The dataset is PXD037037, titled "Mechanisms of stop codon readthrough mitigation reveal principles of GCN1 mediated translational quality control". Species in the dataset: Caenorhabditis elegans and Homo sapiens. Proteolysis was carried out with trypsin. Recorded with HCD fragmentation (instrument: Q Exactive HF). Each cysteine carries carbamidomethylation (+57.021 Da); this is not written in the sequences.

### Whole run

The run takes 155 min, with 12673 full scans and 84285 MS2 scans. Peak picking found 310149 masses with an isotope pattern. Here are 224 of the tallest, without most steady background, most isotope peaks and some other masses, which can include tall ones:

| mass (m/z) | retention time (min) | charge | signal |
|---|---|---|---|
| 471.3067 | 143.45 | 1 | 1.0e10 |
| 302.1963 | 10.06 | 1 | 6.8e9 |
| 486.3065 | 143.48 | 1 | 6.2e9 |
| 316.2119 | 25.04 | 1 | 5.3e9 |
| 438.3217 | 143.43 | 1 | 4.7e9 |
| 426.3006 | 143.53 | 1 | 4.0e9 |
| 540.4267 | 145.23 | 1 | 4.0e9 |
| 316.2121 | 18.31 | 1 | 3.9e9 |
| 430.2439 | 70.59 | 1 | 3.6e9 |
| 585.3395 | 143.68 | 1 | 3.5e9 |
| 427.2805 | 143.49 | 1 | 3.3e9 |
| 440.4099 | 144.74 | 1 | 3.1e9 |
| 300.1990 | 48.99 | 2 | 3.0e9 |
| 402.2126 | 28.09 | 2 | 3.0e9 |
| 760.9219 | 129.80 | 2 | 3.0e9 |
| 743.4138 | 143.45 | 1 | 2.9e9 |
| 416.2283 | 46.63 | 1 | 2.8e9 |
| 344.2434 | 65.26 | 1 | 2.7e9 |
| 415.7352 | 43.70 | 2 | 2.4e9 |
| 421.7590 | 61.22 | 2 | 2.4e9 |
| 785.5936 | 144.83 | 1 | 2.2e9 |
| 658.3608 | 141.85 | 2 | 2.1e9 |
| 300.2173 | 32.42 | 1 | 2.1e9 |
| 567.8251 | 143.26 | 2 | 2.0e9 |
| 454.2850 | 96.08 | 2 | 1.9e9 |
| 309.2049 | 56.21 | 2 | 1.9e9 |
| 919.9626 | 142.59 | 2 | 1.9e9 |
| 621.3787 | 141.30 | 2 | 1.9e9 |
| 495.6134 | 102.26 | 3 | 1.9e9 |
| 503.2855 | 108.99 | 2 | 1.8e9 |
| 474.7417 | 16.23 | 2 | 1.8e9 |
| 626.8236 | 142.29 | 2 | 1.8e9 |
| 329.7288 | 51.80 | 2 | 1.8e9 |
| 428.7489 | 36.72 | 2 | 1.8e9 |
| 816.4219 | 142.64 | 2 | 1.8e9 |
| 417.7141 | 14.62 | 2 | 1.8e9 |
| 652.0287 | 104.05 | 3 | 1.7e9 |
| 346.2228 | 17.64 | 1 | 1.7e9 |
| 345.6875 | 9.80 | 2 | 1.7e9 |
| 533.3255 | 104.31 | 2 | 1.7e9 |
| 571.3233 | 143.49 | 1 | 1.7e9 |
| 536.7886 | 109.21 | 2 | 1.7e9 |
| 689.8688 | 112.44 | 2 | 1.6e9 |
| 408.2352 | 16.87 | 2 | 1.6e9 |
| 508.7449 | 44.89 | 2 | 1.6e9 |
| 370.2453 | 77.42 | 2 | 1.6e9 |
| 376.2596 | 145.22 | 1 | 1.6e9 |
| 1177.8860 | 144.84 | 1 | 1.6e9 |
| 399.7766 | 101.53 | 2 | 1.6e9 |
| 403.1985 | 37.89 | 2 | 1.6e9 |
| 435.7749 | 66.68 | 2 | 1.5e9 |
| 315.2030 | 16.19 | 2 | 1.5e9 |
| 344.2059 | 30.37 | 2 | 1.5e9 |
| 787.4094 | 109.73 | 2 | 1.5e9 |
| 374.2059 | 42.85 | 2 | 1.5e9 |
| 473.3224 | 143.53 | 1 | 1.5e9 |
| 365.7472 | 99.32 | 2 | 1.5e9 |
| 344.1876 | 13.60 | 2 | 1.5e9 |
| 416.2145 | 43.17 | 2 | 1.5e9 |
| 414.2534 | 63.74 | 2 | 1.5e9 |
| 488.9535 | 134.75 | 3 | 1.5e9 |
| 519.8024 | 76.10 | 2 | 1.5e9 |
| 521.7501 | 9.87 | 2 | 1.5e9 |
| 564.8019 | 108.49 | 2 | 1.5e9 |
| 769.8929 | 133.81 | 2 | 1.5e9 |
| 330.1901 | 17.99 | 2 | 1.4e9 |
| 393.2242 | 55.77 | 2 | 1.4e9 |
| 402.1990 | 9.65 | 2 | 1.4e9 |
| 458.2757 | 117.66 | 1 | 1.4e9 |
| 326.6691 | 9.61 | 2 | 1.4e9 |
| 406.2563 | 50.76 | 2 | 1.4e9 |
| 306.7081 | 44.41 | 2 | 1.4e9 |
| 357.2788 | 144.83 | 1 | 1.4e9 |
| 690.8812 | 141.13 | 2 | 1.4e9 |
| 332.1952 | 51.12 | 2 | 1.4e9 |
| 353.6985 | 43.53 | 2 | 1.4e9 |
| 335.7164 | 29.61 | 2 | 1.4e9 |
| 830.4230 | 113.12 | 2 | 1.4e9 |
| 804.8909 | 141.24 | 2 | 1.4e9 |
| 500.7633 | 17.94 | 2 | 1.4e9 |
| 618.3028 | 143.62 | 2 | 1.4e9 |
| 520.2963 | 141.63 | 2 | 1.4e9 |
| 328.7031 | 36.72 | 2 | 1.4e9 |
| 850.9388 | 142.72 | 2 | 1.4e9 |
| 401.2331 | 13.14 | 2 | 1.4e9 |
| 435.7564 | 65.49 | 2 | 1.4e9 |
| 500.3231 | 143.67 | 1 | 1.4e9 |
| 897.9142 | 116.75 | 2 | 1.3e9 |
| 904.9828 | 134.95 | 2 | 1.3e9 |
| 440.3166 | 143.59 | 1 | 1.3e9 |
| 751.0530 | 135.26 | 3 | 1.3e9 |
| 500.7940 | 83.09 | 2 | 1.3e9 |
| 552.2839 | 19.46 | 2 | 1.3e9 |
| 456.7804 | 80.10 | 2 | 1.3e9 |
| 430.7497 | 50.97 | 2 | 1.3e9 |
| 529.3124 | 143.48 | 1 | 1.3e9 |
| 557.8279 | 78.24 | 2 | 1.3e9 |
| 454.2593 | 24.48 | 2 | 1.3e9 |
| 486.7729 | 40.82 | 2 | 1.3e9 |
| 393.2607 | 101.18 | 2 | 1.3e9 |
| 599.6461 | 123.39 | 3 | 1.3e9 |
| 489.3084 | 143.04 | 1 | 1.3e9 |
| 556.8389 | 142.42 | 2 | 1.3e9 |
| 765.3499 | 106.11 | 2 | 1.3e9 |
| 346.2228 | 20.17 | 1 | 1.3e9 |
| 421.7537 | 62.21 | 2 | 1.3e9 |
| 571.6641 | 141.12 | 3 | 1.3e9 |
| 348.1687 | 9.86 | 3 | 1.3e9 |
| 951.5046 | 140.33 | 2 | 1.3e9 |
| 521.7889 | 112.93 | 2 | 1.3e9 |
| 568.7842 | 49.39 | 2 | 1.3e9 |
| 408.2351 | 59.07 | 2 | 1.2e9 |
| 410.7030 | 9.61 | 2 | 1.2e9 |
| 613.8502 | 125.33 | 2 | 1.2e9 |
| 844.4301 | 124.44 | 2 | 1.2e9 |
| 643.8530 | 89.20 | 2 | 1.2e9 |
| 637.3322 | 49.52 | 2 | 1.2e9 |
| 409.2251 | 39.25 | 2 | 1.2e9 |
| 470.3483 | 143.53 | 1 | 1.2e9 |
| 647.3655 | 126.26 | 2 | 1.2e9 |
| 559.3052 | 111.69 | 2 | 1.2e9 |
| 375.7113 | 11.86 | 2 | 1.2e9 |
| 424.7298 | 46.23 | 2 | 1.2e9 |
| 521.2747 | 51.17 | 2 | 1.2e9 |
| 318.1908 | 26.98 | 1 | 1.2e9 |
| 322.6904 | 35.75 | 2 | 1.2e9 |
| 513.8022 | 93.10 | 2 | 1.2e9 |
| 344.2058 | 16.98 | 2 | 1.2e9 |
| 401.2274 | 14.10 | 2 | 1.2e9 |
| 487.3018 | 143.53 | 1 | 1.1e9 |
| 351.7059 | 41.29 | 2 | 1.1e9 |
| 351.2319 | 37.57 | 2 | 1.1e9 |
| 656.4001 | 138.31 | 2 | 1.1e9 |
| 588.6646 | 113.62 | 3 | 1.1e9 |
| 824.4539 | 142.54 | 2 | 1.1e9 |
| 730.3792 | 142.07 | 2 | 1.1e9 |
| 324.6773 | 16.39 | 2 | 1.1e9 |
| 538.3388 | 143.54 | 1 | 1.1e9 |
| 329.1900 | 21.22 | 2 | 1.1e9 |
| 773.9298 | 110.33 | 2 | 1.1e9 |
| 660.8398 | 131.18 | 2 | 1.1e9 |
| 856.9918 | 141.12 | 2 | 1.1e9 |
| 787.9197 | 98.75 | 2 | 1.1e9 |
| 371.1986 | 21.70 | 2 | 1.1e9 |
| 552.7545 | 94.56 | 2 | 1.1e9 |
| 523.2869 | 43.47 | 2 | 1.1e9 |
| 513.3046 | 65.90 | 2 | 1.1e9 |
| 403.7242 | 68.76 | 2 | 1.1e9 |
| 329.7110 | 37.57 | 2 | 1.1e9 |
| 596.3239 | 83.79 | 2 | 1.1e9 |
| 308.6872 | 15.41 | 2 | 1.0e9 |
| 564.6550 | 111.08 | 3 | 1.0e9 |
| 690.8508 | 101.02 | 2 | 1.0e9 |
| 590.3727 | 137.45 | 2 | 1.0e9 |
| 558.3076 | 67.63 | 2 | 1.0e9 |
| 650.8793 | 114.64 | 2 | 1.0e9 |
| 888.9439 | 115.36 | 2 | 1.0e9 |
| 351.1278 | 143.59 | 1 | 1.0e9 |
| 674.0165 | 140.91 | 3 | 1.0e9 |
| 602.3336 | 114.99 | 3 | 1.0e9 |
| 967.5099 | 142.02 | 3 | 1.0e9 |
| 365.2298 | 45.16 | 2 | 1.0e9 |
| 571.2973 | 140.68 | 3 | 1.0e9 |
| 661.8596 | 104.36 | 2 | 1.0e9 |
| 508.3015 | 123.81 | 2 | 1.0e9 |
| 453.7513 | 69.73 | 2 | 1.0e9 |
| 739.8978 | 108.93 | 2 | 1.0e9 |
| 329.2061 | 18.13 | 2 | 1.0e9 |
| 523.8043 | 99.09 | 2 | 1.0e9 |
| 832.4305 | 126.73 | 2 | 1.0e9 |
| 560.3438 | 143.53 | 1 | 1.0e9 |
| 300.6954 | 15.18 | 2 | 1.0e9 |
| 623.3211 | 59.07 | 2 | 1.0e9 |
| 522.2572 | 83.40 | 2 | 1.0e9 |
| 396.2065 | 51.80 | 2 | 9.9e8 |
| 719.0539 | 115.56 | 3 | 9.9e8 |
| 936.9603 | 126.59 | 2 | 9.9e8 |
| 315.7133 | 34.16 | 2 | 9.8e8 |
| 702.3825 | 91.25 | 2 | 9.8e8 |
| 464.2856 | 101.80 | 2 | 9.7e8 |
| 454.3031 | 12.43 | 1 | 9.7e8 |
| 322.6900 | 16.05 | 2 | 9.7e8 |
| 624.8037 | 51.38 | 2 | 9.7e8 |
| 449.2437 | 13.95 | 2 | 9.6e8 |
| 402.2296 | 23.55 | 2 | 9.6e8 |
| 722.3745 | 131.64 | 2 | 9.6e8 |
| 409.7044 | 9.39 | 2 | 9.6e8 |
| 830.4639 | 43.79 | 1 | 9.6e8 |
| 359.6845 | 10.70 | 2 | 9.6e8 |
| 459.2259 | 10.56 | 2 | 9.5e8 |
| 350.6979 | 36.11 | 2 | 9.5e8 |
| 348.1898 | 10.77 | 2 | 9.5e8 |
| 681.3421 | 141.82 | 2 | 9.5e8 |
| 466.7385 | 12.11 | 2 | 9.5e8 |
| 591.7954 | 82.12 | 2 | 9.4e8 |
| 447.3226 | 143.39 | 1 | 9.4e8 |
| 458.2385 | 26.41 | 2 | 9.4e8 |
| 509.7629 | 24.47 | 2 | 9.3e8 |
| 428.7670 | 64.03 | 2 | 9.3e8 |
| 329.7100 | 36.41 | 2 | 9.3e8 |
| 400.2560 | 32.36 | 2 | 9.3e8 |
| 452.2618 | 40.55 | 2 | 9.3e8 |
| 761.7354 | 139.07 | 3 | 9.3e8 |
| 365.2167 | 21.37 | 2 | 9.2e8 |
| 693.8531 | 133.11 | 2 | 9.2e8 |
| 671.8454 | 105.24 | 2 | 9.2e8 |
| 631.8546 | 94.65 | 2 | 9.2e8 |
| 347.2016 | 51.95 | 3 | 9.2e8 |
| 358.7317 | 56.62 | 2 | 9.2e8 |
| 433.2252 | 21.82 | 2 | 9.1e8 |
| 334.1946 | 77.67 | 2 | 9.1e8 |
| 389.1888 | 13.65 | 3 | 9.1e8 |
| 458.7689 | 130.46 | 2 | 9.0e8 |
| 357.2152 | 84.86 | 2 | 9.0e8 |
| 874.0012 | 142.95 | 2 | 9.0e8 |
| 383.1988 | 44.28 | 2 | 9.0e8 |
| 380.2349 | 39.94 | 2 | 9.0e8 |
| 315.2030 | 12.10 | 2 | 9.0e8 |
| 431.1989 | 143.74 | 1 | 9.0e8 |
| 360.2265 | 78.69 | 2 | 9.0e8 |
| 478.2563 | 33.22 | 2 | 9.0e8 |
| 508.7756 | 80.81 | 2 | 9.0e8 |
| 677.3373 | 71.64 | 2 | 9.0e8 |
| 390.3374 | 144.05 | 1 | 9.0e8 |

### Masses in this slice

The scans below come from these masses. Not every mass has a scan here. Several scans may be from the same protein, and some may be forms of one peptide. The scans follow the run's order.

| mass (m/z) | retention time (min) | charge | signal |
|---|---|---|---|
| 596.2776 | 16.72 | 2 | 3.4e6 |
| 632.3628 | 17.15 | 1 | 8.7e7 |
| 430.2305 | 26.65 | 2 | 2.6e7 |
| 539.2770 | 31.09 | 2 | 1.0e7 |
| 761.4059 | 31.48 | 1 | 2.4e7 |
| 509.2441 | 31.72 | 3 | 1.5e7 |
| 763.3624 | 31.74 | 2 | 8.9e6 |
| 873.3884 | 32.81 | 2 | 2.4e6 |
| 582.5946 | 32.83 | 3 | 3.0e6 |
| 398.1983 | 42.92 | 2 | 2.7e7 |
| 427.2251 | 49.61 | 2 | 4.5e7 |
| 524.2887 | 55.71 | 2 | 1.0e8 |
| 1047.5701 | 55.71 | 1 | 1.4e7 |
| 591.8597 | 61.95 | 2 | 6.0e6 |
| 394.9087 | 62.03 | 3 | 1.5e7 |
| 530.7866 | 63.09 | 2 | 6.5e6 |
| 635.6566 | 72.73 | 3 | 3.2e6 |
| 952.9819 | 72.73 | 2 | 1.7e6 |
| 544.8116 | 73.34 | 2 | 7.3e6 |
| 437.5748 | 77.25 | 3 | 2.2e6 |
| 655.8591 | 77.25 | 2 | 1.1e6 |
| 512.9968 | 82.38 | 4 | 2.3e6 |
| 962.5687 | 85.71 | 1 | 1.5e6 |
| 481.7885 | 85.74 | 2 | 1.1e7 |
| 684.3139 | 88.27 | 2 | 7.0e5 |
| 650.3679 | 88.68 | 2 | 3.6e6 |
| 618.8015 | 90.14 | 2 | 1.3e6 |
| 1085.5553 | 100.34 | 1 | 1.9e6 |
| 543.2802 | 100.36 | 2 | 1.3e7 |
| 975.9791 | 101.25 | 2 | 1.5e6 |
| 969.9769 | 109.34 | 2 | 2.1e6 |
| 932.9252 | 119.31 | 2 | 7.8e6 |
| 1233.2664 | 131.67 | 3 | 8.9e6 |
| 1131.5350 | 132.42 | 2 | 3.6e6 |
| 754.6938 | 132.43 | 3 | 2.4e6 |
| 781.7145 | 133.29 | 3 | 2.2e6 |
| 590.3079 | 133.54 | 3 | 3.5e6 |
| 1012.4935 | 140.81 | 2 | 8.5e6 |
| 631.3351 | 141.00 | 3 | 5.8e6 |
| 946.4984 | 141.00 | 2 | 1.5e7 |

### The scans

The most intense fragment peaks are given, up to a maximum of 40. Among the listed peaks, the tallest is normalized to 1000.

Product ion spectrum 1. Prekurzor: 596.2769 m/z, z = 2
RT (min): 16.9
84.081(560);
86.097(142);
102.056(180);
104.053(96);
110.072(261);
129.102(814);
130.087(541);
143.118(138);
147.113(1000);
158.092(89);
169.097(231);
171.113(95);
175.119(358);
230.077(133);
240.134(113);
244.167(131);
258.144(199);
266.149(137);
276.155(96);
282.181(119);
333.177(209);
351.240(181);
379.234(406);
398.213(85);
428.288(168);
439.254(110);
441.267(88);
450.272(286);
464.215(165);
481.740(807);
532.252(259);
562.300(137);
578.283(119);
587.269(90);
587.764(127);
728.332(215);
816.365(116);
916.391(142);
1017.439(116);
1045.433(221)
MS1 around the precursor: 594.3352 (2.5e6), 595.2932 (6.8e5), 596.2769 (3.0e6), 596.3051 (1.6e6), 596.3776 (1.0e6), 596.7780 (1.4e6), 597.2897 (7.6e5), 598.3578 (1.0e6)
Peak annotations: 147.113 y1 +K; 276.155 y2 +E; 333.177 y3 +G; 464.215 y4 +M; 481.740 y8²⁺; 230.077 b2 +ND; 728.332 b6; 916.391 b8 +MG; 1045.433 b9 +E; 129.102 y1-H2O; 130.087 y1-NH3; 258.144 y2-H2O; 1017.439 a9; 587.269 parent-H2O²⁺; 587.764 parent-NH3²⁺; 84.081 immonium K-NH3; 102.056 immonium E; 104.053 immonium M
Suggested sequence: NDVRNEMGEK
Certainty: very strong
Source protein: Asparagine--tRNA ligase, cytoplasmic (nars-1, Q19722)

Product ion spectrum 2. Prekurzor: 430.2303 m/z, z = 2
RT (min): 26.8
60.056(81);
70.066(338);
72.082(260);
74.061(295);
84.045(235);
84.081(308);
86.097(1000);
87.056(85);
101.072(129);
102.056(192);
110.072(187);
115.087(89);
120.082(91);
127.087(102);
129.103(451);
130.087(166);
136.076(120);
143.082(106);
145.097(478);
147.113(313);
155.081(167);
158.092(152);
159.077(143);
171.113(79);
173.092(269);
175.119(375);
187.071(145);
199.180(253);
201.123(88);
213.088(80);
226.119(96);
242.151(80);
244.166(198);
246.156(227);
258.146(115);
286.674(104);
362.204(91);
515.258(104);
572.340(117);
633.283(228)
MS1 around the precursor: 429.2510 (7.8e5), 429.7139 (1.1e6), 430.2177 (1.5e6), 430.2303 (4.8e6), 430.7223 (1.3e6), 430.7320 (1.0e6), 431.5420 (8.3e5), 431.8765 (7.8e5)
Peak annotations: 175.119 y1 +R; 246.156 y2 +A; 633.283 y5 +EEE; 158.092 y1-NH3; 199.180 a2; 84.045 immonium E-H2O; 86.097 immonium L/I; 102.056 immonium E
Suggested sequence: LIEEEAR
Certainty: weak
Source protein: PDZ domain-containing protein (CELE_ZK1321.4, G5EDL9), if the peptide is right

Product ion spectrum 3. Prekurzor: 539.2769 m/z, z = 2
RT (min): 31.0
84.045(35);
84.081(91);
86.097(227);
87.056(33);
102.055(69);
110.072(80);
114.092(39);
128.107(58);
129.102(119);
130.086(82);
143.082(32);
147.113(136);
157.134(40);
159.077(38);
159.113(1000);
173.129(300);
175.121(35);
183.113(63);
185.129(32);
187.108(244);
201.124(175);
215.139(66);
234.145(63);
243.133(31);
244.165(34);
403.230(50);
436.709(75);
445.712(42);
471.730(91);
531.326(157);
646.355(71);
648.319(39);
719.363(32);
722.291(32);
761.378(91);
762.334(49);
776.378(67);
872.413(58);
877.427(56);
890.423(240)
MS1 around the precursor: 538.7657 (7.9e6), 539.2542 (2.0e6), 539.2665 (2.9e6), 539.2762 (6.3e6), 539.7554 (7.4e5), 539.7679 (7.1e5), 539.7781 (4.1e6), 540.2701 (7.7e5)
Peak annotations: 147.113 y1 +K; 234.145 y2 +S; 648.319 y6; 719.363 y7 +A; 776.378 y8 +G; 877.427 y9 +T; 201.124 b2 +VT; 129.102 y1-H2O; 130.086 y1-NH3; 183.113 b2-H2O; 173.129 a2; 84.081 immonium K-NH3; 86.097 immonium L/I
Suggested sequence: VTTGAADDLSK
Certainty: very strong
Source protein: ATP-dependent zinc metalloprotease YME1 homolog (ymel-1, P54813)

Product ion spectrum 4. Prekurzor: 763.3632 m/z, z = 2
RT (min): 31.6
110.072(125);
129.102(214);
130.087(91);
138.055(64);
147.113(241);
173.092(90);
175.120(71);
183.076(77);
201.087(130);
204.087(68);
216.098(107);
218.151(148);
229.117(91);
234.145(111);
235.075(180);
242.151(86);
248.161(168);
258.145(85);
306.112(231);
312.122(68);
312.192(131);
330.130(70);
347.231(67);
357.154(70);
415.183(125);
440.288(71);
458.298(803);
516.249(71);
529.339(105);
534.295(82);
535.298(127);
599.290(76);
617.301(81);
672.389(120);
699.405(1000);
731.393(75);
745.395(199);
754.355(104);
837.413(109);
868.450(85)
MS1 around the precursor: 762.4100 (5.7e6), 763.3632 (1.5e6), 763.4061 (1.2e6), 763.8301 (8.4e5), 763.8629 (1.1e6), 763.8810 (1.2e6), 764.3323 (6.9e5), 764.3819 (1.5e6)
Peak annotations: 147.113 y1 +K; 218.151 y2 +A; 731.393 y7; 868.450 y8 +H; 201.087 b2 +EA; 330.130 b3 +E; 129.102 y1-H2O; 130.087 y1-NH3; 183.076 b2-H2O; 312.122 b3-H2O; 173.092 a2; 754.355 parent-H2O²⁺; 110.072 immonium H
Suggested sequence: EAEEAQHAALEEAK
Certainty: strong
Source protein: Asparagine--tRNA ligase, cytoplasmic (nars-1, Q19722)

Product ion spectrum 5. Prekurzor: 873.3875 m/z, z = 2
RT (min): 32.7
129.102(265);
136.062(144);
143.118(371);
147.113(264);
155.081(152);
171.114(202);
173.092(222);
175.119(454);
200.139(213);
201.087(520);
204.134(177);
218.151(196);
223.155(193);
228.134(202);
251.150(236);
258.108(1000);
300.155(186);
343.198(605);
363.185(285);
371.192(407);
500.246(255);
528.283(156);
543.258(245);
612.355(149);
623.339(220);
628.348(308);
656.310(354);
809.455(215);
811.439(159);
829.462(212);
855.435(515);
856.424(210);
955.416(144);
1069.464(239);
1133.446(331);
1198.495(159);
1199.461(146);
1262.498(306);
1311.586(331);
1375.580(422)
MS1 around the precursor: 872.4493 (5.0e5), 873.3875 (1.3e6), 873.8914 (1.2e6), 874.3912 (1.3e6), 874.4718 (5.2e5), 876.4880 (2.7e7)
Peak annotations: 147.113 y1 +K; 363.185 y3 +SE; 500.246 y4 +H; 1133.446 y9; 1262.498 y10 +E; 1375.580 y11 +L; 201.087 b2 +AE; 258.108 b3 +G; 371.192 b4 +I; 129.102 y1-H2O; 955.416 y8-CH4SO; 1198.495 y10-CH4SO; 1311.586 y11-CH4SO; 173.092 a2; 343.198 a4; 300.155 int(EGI)
Suggested sequence: AEGILENDQM[Oxidation]EHSEK
Certainty: very strong
Source protein: Putative rRNA methyltransferase (CELE_H06I04.3, Q9N5N9)

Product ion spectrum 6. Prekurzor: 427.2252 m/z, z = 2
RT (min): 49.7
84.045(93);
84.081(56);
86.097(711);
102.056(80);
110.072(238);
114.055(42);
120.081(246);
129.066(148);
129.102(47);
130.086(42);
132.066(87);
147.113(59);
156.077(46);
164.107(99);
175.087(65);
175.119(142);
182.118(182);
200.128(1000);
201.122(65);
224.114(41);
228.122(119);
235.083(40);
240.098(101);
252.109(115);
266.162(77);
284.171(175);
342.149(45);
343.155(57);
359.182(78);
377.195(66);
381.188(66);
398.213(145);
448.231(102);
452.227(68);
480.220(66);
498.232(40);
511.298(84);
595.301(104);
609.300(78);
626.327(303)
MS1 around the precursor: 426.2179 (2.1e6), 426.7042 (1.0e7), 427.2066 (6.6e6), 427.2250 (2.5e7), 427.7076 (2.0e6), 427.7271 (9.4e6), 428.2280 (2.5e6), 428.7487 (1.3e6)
Peak annotations: no ion series assigned
Suggested sequence: unknown

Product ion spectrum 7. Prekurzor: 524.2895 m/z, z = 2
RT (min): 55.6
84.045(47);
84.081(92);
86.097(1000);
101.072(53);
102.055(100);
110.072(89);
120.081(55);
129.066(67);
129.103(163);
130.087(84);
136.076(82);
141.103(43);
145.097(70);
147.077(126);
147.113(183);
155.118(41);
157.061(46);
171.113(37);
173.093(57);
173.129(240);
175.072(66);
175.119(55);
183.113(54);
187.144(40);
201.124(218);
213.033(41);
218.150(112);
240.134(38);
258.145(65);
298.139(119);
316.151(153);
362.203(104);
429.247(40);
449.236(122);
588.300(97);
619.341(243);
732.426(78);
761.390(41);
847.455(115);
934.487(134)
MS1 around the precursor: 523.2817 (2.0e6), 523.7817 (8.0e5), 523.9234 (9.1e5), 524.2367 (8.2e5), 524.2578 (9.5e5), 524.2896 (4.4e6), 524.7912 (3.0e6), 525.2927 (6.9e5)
Peak annotations: 147.113 y1 +K; 362.203 y3 +SQ; 449.236 y4 +S; 619.341 y6 +GL; 732.426 y7 +L; 847.455 y8 +D; 934.487 y9 +S; 201.124 b2 +LS; 316.151 b3 +D; 129.103 y1-H2O; 130.087 y1-NH3; 258.145 y2-NH3; 183.113 b2-H2O; 298.139 b3-H2O; 173.129 a2; 147.077 int(SS-CO); 157.061 int(SS-H2O); 171.113 int(LG); 175.072 int(SS); 84.045 immonium Q-NH3; 84.081 immonium K-NH3; 86.097 immonium L/I; 101.072 immonium Q
Suggested sequence: LSDLGLSSQK
Certainty: very strong
Source protein: Probable very-long-chain enoyl-CoA reductase art-1 (art-1, Q9N5Y2)

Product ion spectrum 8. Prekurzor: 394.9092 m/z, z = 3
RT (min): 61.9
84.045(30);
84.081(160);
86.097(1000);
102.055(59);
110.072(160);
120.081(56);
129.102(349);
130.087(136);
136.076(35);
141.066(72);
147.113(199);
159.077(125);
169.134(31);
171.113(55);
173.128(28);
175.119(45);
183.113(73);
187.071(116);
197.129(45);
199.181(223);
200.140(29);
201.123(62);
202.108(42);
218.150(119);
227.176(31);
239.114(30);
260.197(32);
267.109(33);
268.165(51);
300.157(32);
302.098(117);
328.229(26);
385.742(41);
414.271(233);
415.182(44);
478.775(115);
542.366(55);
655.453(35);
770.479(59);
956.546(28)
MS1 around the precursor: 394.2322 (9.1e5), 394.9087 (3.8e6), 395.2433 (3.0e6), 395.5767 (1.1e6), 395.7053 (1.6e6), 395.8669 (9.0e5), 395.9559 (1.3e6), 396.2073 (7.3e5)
Peak annotations: 147.113 y1 +K; 218.150 y2 +A; 414.271 y4 +PV; 542.366 y5 +K; 655.453 y6 +L; 328.229 y6²⁺; 770.479 y7 +D; 385.742 y7²⁺; 956.546 y9 +GE; 478.775 y9²⁺; 227.176 b2 +II; 129.102 y1-H2O; 130.087 y1-NH3; 200.140 y2-H2O; 201.123 y2-NH3; 199.181 a2; 159.077 int(GE-CO); 169.134 int(PV-CO); 171.113 int(IG); 187.071 int(GE); 197.129 int(PV); 268.165 int(PVA); 300.157 int(IGE); 302.098 int(GED); 415.182 int(IGED); 84.045 immonium E-H2O; 84.081 immonium K-NH3; 86.097 immonium L/I; 102.055 immonium E
Suggested sequence: IIGEDLKPVAK
Certainty: very strong
Source protein: Putative rRNA methyltransferase (CELE_H06I04.3, Q9N5N9)

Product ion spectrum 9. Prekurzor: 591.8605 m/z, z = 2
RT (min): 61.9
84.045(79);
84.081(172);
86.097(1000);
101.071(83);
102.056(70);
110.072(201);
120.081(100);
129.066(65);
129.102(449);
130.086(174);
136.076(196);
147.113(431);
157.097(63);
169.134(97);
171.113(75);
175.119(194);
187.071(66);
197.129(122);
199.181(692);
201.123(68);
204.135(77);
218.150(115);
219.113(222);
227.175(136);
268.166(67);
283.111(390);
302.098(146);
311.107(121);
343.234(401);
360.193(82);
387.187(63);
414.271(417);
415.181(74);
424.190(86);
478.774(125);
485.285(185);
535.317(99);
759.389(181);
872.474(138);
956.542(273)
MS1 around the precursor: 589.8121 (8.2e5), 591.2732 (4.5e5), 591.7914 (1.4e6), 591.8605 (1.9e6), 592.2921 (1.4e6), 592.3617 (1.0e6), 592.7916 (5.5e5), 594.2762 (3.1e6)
Same neutral mass as scan 8, in a different charge state and at about the same time. The peaks in common include scan 8's b2, y1, y2, y4, y9 and y9²⁺.
Peak annotations: 147.113 y1 +K; 218.150 y2 +A; 414.271 y4 +PV; 956.542 y9; 478.774 y9²⁺; 535.317 y10²⁺ +I; 227.175 b2 +II; 129.102 y1-H2O; 130.086 y1-NH3; 201.123 y2-NH3; 199.181 a2; 169.134 int(PV-CO); 171.113 int(IG); 187.071 int(GE); 197.129 int(PV); 268.166 int(PVA); 302.098 int(GED); 415.181 int(IGED); 84.045 immonium E-H2O; 84.081 immonium K-NH3; 86.097 immonium L/I; 102.056 immonium E
Suggested sequence: IIGEDLKPVAK
Certainty: very strong
Source protein: Putative rRNA methyltransferase (CELE_H06I04.3, Q9N5N9)
Probable co-eluting peptide: M[Oxidation]YLDETAPVK/2 at m/z 591.79, with 311.107 b2; 343.234 y3; 424.190 b3; 759.389 y7; 872.474 y8

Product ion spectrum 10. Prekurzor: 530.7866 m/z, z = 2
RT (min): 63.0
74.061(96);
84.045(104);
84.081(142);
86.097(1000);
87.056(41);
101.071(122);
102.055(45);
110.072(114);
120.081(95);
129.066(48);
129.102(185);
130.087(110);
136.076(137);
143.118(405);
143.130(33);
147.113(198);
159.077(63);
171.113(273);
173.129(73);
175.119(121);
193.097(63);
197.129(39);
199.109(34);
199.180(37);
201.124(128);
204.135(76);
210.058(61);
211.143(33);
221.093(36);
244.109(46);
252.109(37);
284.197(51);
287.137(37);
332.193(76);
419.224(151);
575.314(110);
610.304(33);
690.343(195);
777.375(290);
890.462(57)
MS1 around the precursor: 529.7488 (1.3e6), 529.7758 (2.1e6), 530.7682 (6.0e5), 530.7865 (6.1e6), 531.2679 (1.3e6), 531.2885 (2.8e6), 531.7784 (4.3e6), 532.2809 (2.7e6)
Peak annotations: 147.113 y1 +K; 204.135 y2 +G; 332.193 y4 +GA; 419.224 y5 +S; 575.314 y7 +GV; 690.343 y8 +N[Deamidated]; 777.375 y9 +S; 890.462 y10 +L; 171.113 b2 +GL; 284.197 b3 +L; 129.102 y1-H2O; 130.087 y1-NH3; 143.118 a2; 101.071 int(GA-CO); 129.066 int(GA); 173.129 int(LS-CO); 201.124 int(LS); 84.081 immonium K-NH3; 86.097 immonium L/I
Suggested sequence: GLLSN[Deamidated]GVSGAGK
Certainty: very strong
Source protein: ATP-dependent zinc metalloprotease YME1 homolog (ymel-1, P54813)

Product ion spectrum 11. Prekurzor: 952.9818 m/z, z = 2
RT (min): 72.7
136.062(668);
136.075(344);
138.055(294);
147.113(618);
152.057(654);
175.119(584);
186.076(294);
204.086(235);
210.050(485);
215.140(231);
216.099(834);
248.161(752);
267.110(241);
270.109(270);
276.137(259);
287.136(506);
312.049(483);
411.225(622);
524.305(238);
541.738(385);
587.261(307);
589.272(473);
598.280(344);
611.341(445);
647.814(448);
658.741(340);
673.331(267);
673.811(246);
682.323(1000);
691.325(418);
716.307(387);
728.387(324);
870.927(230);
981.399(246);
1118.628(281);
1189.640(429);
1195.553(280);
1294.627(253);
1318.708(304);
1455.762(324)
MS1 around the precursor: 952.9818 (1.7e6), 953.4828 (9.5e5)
Peak annotations: 147.113 y1 +K; 248.161 y2 +T; 411.225 y3 +Y; 524.305 y4 +L; 611.341 y5 +S; 1118.628 y10; 1318.708 y12 +EA; 1455.762 y13 +H; 728.387 y13²⁺; 216.099 b2 +NT; 287.136 b3 +A; 587.261 b5 +YH; 716.307 b6 +E; 541.738 b10²⁺; 1195.553 b11 +L; 598.280 b11²⁺; 1294.627 b12 +V; 647.814 b12²⁺; 691.325 b13²⁺ +S; 270.109 b3-NH3; 589.272 b11-H2O²⁺; 682.323 b13-H2O²⁺; 870.927 b16-H2O²⁺; 215.140 int(TL); 267.110 int(HE); 136.075 immonium Y
Suggested sequence: NTAYHEAGHTLVSLYTK
Certainty: very strong
Source protein: ATP-dependent zinc metalloprotease YME1 homolog (ymel-1, P54813)

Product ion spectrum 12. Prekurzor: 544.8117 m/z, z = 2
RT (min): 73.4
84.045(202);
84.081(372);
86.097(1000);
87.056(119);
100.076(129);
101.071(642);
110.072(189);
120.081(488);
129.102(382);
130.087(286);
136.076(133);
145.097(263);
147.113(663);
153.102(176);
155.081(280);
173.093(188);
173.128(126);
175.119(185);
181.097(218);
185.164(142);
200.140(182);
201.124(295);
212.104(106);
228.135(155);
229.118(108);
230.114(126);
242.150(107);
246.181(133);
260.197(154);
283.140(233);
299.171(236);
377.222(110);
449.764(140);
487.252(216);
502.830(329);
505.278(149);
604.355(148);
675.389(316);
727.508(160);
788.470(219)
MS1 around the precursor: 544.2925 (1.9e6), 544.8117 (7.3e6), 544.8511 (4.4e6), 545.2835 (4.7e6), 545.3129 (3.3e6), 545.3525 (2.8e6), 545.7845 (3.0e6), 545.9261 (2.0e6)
Peak annotations: 147.113 y1 +K; 246.181 y2 +V; 377.222 y3 +M; 505.278 y4 +Q; 604.355 y5 +V; 675.389 y6 +A; 788.470 y7 +L; 173.093 b2 +AT; 129.102 y1-H2O; 130.087 y1-NH3; 155.081 b2-H2O; 283.140 b3-H2O; 145.097 a2; 200.140 int(VQ-CO); 212.104 int(TQ-H2O); 228.135 int(VQ); 230.114 int(TQ); 242.150 int(QL); 299.171 int(AVQ); 84.045 immonium Q-NH3; 84.081 immonium K-NH3; 86.097 immonium L/I; 101.071 immonium Q
Suggested sequence: ATQLAVQMVK
Certainty: very strong
Source protein: ATP-dependent zinc metalloprotease YME1 homolog (ymel-1, P54813)

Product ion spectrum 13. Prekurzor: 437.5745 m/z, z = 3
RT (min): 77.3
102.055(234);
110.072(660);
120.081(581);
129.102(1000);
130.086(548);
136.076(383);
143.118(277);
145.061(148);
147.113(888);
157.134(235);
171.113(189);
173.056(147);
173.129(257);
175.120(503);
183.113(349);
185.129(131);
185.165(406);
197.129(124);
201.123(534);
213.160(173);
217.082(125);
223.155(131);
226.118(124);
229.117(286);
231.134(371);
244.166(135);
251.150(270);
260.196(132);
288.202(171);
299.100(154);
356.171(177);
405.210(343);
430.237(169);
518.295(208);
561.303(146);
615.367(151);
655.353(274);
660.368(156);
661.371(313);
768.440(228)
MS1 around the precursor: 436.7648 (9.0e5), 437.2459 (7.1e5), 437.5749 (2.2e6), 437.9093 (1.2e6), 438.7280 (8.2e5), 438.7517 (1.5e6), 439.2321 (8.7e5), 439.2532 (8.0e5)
Peak annotations: 147.113 y1 +K; 405.210 y4 +SGN; 518.295 y5 +I; 655.353 y6 +H; 768.440 y7 +L; 229.117 b2 +LD; 129.102 y1-H2O; 130.086 y1-NH3; 201.123 a2; 110.072 immonium H
Suggested sequence: LDGSGILHISGNK
Certainty: very strong
Source protein: SHSP domain-containing protein (hsp-12.3, Q20164)

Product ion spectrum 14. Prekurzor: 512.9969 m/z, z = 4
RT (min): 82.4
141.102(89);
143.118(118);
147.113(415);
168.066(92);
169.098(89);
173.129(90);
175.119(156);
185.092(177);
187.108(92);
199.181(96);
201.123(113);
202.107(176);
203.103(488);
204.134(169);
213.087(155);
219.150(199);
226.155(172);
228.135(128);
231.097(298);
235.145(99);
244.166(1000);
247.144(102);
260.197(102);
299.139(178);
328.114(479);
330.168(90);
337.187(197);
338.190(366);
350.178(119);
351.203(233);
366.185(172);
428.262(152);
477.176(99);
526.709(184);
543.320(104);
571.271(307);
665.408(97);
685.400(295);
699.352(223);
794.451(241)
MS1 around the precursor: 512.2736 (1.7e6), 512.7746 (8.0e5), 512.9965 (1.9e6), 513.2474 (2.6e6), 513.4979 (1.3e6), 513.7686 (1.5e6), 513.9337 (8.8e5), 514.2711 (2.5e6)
Peak annotations: 147.113 y1 +K; 244.166 y2 +P; 571.271 y5 +PDD; 526.709 b9²⁺; 226.155 y2-H2O; 187.108 a2; 328.114 int(PDD)
Suggested sequence: VDM[Oxidation]EDAHTHLLSLPDDPK
Certainty: weak
Source protein: Probable protein phosphatase 2C T23F11.1 (ppm-2, P49596), if the peptide is right

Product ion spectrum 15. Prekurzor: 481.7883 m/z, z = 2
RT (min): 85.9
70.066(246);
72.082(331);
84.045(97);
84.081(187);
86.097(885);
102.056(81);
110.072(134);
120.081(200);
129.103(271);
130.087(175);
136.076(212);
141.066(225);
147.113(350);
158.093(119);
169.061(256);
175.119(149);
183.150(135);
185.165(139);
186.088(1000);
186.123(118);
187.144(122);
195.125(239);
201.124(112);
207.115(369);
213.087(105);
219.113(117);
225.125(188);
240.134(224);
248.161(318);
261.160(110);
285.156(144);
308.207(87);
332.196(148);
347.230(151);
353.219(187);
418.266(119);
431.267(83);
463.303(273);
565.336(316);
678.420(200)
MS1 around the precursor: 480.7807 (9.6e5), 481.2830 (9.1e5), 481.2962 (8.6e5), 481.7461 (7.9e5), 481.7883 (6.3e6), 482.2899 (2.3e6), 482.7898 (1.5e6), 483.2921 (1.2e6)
Peak annotations: 147.113 y1 +K; 248.161 y2 +T; 347.230 y3 +V; 418.266 y4 +A; 565.336 y5 +F; 678.420 y6 +I; 186.088 b2 +AN; 285.156 b3 +V; 129.103 y1-H2O; 130.087 y1-NH3; 201.124 y4-NH3²⁺; 169.061 b2-NH3; 158.093 a2; 219.113 int(FA); 261.160 int(IF); 332.196 int(IFA); 431.267 int(VIFA); 72.082 immonium V; 84.081 immonium K-NH3; 86.097 immonium L/I; 120.081 immonium F
Suggested sequence: ANVIFAVTK
Certainty: very strong
Source protein: Integrin beta pat-3 (pat-3, Q27874)

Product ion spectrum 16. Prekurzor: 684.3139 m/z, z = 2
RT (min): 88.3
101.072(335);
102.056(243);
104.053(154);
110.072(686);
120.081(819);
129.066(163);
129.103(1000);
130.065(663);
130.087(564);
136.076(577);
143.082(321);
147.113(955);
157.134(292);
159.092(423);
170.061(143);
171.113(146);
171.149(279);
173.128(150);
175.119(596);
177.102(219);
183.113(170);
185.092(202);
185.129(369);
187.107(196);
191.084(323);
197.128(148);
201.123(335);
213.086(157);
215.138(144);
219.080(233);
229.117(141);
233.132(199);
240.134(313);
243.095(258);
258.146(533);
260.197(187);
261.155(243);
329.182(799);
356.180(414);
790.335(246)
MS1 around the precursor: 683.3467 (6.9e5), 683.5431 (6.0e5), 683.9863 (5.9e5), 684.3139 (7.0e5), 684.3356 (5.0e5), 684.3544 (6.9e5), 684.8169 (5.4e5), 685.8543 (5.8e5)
Peak annotations: 147.113 y1 +K; 261.155 y2 +N; 219.080 b2 +SM; 129.103 y1-H2O; 130.087 y1-NH3; 191.084 a2; 102.056 immonium E; 104.053 immonium M
Suggested sequence: SMM[Oxidation]AEIDAIENK
Certainty: strong
Source protein: SSD domain-containing protein (ptr-24, B6VQ56)

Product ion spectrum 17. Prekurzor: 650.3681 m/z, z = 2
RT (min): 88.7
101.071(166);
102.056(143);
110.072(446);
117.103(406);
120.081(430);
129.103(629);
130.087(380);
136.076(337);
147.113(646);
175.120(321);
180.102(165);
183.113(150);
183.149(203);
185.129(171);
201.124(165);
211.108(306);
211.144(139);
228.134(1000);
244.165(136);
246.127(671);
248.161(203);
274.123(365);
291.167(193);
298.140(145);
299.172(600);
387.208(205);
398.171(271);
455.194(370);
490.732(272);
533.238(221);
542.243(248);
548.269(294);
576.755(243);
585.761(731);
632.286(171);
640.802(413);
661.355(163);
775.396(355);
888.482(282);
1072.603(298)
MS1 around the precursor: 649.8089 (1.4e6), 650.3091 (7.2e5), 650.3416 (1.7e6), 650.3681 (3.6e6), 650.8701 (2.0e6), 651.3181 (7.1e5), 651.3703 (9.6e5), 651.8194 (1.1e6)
Peak annotations: 147.113 y1 +K; 248.161 y2 +T; 548.269 y5 +GNE; 661.355 y6 +I; 775.396 y7 +N; 888.482 y8 +L; 1072.603 y10 +AI; 228.134 b2 +VQ; 299.172 b3 +A; 129.103 y1-H2O; 130.087 y1-NH3; 211.108 b2-NH3; 101.071 immonium Q; 102.056 immonium E
Suggested sequence: VQAILNIGNETK
Certainty: very strong
Source protein: DUF4806 domain-containing protein (C28C12.12, Q95QT5)

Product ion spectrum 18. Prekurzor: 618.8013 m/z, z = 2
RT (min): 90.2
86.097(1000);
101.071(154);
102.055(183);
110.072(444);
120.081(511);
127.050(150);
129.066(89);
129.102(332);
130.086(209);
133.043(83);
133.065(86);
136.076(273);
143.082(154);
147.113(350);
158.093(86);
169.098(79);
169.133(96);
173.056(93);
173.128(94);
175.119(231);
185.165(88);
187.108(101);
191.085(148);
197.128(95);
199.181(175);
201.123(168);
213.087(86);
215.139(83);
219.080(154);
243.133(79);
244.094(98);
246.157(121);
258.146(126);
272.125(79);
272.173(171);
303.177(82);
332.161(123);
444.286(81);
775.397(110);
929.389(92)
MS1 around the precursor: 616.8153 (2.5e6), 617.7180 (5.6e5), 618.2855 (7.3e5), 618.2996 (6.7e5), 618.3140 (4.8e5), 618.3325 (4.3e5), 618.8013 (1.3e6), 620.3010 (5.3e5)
Peak annotations: 175.119 y1 +R; 303.177 y2 +Q; 775.397 y6; 219.080 b2 +SM; 332.161 b3 +L; 158.093 y1-NH3; 191.085 a2; 86.097 immonium L/I; 101.071 immonium Q; 102.055 immonium E
Suggested sequence: SMLETLEEQR as its M+1 isotope
Certainty: weak
Source protein: Putative rRNA methyltransferase (CELE_H06I04.3, Q9N5N9), if the peptide is right

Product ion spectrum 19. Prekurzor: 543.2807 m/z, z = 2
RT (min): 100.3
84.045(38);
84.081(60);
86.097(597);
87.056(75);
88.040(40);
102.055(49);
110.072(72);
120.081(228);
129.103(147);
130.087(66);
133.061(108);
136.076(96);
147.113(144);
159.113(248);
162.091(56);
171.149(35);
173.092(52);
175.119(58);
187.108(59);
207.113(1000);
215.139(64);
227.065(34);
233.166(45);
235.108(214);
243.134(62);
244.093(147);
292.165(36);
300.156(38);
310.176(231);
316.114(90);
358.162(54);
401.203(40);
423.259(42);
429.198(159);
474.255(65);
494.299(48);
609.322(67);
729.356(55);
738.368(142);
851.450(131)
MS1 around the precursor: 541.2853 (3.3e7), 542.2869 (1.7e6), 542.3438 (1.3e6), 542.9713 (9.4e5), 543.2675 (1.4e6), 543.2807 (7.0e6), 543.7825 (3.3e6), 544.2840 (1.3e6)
Peak annotations: 147.113 y1 +K; 310.176 y2 +Y; 423.259 y3 +I; 494.299 y4 +A; 609.322 y5 +D; 738.368 y6 +E; 851.450 y7 +I; 235.108 b2 +SF; 129.103 y1-H2O; 130.087 y1-NH3; 292.165 y2-H2O; 207.113 a2; 215.139 int(IE-CO); 243.134 int(IE); 300.156 int(DAI); 316.114 int(EDA); 358.162 int(IED); 429.198 int(IEDA); 84.045 immonium E-H2O; 84.081 immonium K-NH3; 86.097 immonium L/I; 88.040 immonium D; 102.055 immonium E; 120.081 immonium F; 136.076 immonium Y
Suggested sequence: SFIEDAIYK
Certainty: very strong
Source protein: SSD domain-containing protein (ptr-24, B6VQ56)

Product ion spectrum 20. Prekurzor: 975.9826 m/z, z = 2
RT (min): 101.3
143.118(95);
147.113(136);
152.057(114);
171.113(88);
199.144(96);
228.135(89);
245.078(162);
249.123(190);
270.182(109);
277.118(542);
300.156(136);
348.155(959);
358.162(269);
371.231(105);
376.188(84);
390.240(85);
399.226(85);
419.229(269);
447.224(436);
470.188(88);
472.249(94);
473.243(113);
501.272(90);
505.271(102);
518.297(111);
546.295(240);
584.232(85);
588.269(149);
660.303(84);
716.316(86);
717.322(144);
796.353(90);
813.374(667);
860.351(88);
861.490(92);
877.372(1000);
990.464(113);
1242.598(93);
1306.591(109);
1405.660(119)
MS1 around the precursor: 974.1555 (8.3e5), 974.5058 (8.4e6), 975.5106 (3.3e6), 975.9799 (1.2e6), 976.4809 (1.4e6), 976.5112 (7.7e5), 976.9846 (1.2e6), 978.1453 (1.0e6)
Peak annotations: 147.113 y1 +K; 877.372 y7; 990.464 y8 +I; 1306.591 y11 +TNT; 1405.660 y12 +V; 277.118 b2 +FE; 348.155 b3 +A; 447.224 b4 +V; 546.295 b5 +V; 716.316 y6-CH4SO; 813.374 y7-CH4SO; 860.351 y7-NH3; 1242.598 y11-CH4SO; 249.123 a2; 419.229 a4; 518.297 a5; 143.118 int(AV-CO); 171.113 int(AV); 199.144 int(VV); 245.078 int(DE); 270.182 int(AVV); 300.156 int(EAV); 399.226 int(EAVV); 470.188 int(PQDE); 584.232 int(PQDEN)
Suggested sequence: FEAVVVTNTIPQDENM[Oxidation]K
Certainty: very strong
Source protein: ribose-phosphate diphosphokinase (prps-1, Q6AHR3)

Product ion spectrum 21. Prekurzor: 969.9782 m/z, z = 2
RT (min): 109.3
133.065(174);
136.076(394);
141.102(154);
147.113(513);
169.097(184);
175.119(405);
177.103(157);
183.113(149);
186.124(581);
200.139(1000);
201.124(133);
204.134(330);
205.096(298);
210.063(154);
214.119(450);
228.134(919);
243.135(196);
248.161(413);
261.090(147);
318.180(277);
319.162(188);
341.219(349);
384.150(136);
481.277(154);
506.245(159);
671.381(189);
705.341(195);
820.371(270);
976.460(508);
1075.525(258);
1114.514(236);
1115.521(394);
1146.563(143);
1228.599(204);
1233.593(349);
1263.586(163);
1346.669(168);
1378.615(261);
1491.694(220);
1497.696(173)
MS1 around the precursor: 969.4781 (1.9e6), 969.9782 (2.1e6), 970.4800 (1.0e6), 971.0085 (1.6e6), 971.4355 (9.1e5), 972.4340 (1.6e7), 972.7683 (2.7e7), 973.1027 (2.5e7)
Peak annotations: 147.113 y1 +K; 248.161 y2 +T; 506.245 y4 +EE; 1263.586 y10; 1378.615 y11 +D; 1491.694 y12 +L; 205.096 b2 +GF; 318.180 b3 +L; 177.103 a2
Suggested sequence: GFLELDQQMRVDEETK as its M+1 isotope
Certainty: strong
Source protein: Probable protein phosphatase 2C T23F11.1 (ppm-2, P49596)

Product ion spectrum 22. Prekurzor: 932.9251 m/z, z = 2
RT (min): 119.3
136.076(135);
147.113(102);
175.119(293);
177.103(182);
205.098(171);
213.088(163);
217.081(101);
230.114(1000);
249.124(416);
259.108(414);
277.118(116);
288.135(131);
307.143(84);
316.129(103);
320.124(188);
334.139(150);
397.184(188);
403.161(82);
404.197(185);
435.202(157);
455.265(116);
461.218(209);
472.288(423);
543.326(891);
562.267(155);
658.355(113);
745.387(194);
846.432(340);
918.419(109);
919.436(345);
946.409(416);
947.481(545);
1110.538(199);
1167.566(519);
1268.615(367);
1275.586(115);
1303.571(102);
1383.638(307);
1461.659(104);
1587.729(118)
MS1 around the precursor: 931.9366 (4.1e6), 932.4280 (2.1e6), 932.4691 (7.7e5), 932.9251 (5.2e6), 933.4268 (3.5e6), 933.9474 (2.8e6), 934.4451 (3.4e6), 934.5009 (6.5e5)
Peak annotations: 175.119 y1 +R; 472.288 y4 +PSI; 543.326 y5 +A; 658.355 y6 +D; 745.387 y7 +S; 846.432 y8 +T; 947.481 y9 +T; 1110.538 y10 +Y; 1167.566 y11 +G; 1268.615 y12 +T; 1383.638 y13 +D; 1587.729 y15 +GF; 277.118 b2 +EF; 334.139 b3 +G; 455.265 y4-NH3; 259.108 b2-H2O; 316.129 b3-H2O; 249.124 a2; 177.103 int(FG-CO); 205.098 int(FG); 217.081 int(DT); 320.124 int(GFD); 136.076 immonium Y
Suggested sequence: EFGFDTGYTTSDAPSIR as its M+1 isotope
Certainty: very strong
Source protein: SSD domain-containing protein (ptr-24, B6VQ56)

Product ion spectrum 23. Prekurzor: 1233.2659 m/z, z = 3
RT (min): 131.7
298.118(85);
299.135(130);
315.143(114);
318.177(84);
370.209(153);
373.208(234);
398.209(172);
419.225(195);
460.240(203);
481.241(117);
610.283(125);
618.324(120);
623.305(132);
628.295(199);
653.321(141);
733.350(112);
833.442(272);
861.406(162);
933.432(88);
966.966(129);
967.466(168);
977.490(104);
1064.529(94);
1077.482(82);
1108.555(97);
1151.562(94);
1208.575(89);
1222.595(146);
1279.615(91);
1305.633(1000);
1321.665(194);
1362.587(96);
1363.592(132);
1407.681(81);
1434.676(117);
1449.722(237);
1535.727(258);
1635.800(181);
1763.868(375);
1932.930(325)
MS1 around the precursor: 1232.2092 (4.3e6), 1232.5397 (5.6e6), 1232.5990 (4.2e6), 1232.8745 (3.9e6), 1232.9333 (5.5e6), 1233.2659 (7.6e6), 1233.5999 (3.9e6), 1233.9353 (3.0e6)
Peak annotations: no ion series assigned
Suggested sequence: unassigned

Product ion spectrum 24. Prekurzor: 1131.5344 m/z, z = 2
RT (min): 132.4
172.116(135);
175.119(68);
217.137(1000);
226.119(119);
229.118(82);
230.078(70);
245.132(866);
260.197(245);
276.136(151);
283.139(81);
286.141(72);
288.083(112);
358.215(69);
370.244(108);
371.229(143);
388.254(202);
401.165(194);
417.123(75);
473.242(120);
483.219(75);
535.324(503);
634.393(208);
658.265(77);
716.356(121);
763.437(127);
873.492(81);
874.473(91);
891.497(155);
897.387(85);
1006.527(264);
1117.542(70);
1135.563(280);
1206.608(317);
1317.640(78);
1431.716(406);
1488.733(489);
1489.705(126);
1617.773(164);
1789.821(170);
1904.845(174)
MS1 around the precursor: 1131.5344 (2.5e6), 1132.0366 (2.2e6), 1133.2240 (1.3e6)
Peak annotations: 260.197 y2 +LK; 388.254 y3 +Q; 535.324 y4 +F; 634.393 y5 +V; 763.437 y6 +E; 891.497 y7 +Q; 1006.527 y8 +D; 1135.563 y9 +E; 1206.608 y10 +A; 1431.716 y12 +PQ; 716.356 y12²⁺; 1488.733 y13 +G; 1617.773 y14 +E; 1789.821 y16 +GD; 1904.845 y17 +D; 245.132 b2 +MI; 358.215 b3 +I; 473.242 b4 +D; 370.244 y3-H2O; 371.229 y3-NH3; 873.492 y7-H2O; 874.473 y7-NH3; 1117.542 y9-H2O; 1317.640 y11-NH3; 217.137 a2; 226.119 int(PQ); 229.118 int(ID); 276.136 int(FQ); 283.139 int(GPQ); 286.141 int(IDG); 288.083 int(DGD); 401.165 int(IDGD); 417.123 int(DGDE)
Suggested sequence: MIIDGDEGPQAEDQEVFQLK
Certainty: very strong
Source protein: Putative rRNA methyltransferase (CELE_H06I04.3, Q9N5N9)

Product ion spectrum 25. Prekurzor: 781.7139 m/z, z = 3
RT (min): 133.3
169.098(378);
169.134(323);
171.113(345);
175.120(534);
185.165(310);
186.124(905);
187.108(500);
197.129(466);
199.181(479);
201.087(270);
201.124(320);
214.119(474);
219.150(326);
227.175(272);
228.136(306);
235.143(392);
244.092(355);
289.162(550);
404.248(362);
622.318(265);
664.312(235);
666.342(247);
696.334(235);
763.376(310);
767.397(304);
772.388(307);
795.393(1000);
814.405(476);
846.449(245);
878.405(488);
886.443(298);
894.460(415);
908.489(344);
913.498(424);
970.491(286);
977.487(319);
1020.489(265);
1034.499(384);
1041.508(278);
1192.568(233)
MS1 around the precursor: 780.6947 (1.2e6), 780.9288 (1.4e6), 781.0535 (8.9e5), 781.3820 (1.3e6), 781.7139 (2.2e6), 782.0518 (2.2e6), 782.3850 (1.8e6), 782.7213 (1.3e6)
Peak annotations: 175.120 y1 +R; 289.162 y2 +N; 664.312 y5 +M[Oxidation]LD; 763.376 y6 +V; 878.405 y7 +D; 1034.499 y9 +GV; 1192.568 y11 +SA; 169.098 b2 +AP; 696.334 b8; 908.489 b10 +VL; 814.405 y7-CH4SO; 228.136 int(GGI)
Suggested sequence: APAGGIDNVLNESAGVDVM[Oxidation]LDNR
Certainty: very strong
Source protein: Asparagine--tRNA ligase, cytoplasmic (nars-1, Q19722)

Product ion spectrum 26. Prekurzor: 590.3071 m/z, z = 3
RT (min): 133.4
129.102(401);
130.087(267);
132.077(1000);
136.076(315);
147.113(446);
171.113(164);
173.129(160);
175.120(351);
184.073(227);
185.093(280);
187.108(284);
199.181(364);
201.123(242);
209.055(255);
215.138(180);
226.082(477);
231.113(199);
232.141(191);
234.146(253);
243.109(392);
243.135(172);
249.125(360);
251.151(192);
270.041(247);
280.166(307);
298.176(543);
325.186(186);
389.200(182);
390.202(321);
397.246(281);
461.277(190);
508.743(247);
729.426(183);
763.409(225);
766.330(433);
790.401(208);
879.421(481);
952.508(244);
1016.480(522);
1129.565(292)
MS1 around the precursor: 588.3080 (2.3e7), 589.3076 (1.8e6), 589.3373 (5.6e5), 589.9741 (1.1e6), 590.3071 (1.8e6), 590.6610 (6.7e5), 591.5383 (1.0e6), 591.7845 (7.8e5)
Peak annotations: 175.120 y1 +R; 232.141 y2 +G; 766.330 y6; 879.421 y7 +L; 1016.480 y8 +H; 508.743 y8²⁺; 1129.565 y9 +L; 763.409 y13²⁺; 243.109 b2 +NQ; 226.082 b2-NH3; 280.166 int(PSL-H2O); 298.176 int(PSL); 390.202 int(LFE); 397.246 int(PSLV)
Suggested sequence: NQPSLVLHLFEEEGR as its M+1 isotope
Certainty: very strong
Source protein: ATP-dependent zinc metalloprotease YME1 homolog (ymel-1, P54813)

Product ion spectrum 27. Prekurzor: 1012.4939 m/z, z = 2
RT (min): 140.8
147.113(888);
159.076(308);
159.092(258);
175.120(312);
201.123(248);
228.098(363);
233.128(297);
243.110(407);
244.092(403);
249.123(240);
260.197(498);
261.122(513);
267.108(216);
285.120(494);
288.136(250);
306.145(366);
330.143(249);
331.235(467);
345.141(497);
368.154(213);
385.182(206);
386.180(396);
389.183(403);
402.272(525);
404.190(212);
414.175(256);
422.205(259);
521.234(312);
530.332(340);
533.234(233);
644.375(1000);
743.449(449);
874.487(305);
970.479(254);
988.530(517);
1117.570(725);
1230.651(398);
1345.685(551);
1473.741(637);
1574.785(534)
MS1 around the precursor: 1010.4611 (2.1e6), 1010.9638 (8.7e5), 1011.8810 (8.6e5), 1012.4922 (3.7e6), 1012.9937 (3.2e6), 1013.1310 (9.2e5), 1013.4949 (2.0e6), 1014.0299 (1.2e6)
Peak annotations: 147.113 y1 +K; 260.197 y2 +L; 331.235 y3 +A; 402.272 y4 +A; 530.332 y5 +Q; 644.375 y6 +N; 743.449 y7 +V; 874.487 y8 +M; 988.530 y9 +N; 1117.570 y10 +E; 1230.651 y11 +I; 1345.685 y12 +D; 1473.741 y14 +GA; 1574.785 y15 +T; 228.098 b3-H2O; 285.120 b4-H2O; 533.234 b6-H2O; 159.076 int(TG); 243.110 int(NQ); 244.092 int(EN); 249.123 int(FT); 288.136 int(TGF-H2O); 306.145 int(TGF); 345.141 int(TGAD); 385.182 int(NQAA)
Suggested sequence: GSTGFTGADIENMVNQAALK
Certainty: very strong
Source protein: ATP-dependent zinc metalloprotease YME1 homolog (ymel-1, P54813)

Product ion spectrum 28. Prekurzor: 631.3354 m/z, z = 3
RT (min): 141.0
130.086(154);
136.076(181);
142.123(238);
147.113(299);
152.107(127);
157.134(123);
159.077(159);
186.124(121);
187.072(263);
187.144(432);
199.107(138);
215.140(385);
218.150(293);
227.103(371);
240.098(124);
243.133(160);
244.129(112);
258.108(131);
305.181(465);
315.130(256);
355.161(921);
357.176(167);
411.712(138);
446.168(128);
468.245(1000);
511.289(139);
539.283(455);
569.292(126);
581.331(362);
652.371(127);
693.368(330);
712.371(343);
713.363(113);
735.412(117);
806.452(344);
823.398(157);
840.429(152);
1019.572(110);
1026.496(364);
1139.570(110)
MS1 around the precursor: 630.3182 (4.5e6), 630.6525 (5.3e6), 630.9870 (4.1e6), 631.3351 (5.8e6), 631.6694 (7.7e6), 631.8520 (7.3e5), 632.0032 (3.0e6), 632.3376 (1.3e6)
Peak annotations: 147.113 y1 +K; 218.150 y2 +A; 305.181 y3 +S; 468.245 y4 +Y; 581.331 y5 +I; 712.371 y6 +M; 840.429 y7 +Q; 1026.496 y9 +GE; 1139.570 y10 +I; 215.140 b2 +LT; 569.292 b5 +PEQ; 130.086 y1-NH3; 823.398 y7-NH3; 411.712 y7-H2O²⁺; 187.144 a2; 159.077 int(SA); 187.072 int(GE); 199.107 int(TP); 227.103 int(PE); 240.098 int(EQ-H2O); 258.108 int(EQ); 315.130 int(GEQ); 355.161 int(PEQ); 446.168 int(GEQM); 539.283 int(PEQLA); 652.371 int(PEQLAI); 136.076 immonium Y
Suggested sequence: LTPEQLAIGEQMIYSAK
Certainty: very strong
Source protein: Putative rRNA methyltransferase (CELE_H06I04.3, Q9N5N9)

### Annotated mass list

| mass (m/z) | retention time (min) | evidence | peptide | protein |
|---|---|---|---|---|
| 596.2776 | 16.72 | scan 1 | NDVRNEMGEK | nars-1 |
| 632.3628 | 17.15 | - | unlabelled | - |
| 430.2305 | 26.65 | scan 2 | LIEEEAR (only a guess) | PDZ domain-containing protein (G5EDL9), if the peptide is right |
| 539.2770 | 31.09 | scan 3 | VTTGAADDLSK | ymel-1 |
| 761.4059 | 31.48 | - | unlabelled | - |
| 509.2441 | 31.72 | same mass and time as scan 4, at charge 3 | EAEEAQHAALEEAK | nars-1 |
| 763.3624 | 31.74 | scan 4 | EAEEAQHAALEEAK | nars-1 |
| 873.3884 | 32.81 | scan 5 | AEGILENDQM[Oxidation]EHSEK | Putative rRNA methyltransferase (Q9N5N9) |
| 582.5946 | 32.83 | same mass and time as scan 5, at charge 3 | AEGILENDQM[Oxidation]EHSEK | Putative rRNA methyltransferase (Q9N5N9) |
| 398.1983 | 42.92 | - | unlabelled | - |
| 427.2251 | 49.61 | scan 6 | unlabelled | - |
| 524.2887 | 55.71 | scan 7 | LSDLGLSSQK | art-1 |
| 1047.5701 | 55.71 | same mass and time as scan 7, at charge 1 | LSDLGLSSQK | art-1 |
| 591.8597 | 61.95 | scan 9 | IIGEDLKPVAK | Putative rRNA methyltransferase (Q9N5N9) |
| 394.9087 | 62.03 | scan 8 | IIGEDLKPVAK | Putative rRNA methyltransferase (Q9N5N9) |
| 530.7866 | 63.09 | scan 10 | GLLSN[Deamidated]GVSGAGK | ymel-1 |
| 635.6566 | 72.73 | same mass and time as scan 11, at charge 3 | NTAYHEAGHTLVSLYTK | ymel-1 |
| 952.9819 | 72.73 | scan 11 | NTAYHEAGHTLVSLYTK | ymel-1 |
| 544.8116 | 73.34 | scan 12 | ATQLAVQMVK | ymel-1 |
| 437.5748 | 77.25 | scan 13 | LDGSGILHISGNK | hsp-12.3 |
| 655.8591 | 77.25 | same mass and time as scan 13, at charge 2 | LDGSGILHISGNK | hsp-12.3 |
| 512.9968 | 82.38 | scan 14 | VDM[Oxidation]EDAHTHLLSLPDDPK (uncertain) | ppm-2, if the peptide is right |
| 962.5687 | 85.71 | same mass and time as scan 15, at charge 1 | ANVIFAVTK | pat-3 |
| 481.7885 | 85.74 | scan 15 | ANVIFAVTK | pat-3 |
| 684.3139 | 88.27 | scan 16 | SMM[Oxidation]AEIDAIENK | ptr-24 |
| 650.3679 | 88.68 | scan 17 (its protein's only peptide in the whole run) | VQAILNIGNETK | C28C12.12 (rests on one peptide) |
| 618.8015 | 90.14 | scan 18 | SMLETLEEQR as its M+1 isotope (uncertain) | Putative rRNA methyltransferase (Q9N5N9), if the peptide is right |
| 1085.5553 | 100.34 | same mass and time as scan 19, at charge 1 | SFIEDAIYK | ptr-24 |
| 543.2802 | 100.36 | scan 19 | SFIEDAIYK | ptr-24 |
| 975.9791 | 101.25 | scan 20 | FEAVVVTNTIPQDENM[Oxidation]K | prps-1 |
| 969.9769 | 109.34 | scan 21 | GFLELDQQMRVDEETK as its M+1 isotope | ppm-2 |
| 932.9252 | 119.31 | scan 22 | EFGFDTGYTTSDAPSIR as its M+1 isotope | ptr-24 |
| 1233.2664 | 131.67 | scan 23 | unlabelled | - |
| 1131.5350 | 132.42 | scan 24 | MIIDGDEGPQAEDQEVFQLK | Putative rRNA methyltransferase (Q9N5N9) |
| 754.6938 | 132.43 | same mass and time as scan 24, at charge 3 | MIIDGDEGPQAEDQEVFQLK | Putative rRNA methyltransferase (Q9N5N9) |
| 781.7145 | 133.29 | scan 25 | APAGGIDNVLNESAGVDVM[Oxidation]LDNR | nars-1 |
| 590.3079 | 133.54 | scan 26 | NQPSLVLHLFEEEGR as its M+1 isotope | ymel-1 |
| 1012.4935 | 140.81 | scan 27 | GSTGFTGADIENMVNQAALK | ymel-1 |
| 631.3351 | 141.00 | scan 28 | LTPEQLAIGEQMIYSAK | Putative rRNA methyltransferase (Q9N5N9) |
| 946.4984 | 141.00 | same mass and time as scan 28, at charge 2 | LTPEQLAIGEQMIYSAK | Putative rRNA methyltransferase (Q9N5N9) |

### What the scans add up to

- Scans 1, 4 and 25: 3 peptides of Asparagine--tRNA ligase, cytoplasmic (nars-1, Q19722). These scans cover residues 82-95, 207-229 and 400-409 of its 545 residues.
- Scans 3, 10, 11, 12, 26 and 27: 6 peptides of ATP-dependent zinc metalloprotease YME1 homolog (ymel-1, P54813). These scans cover residues 179-190, 446-465, 505-521, 580-600 and 706-720 of its 723 residues.
- Scans 5, 8, 9, 24 and 28: 4 peptides of Putative rRNA methyltransferase (CELE_H06I04.3, Q9N5N9). These scans cover residues 394-413, 615-625, 629-645 and 728-742 of its 833 residues. Scan 18 may belong here too.
- Scans 16, 19 and 22: 3 peptides of SSD domain-containing protein (ptr-24, B6VQ56). These scans cover residues 110-126, 597-608 and 641-649 of its 892 residues.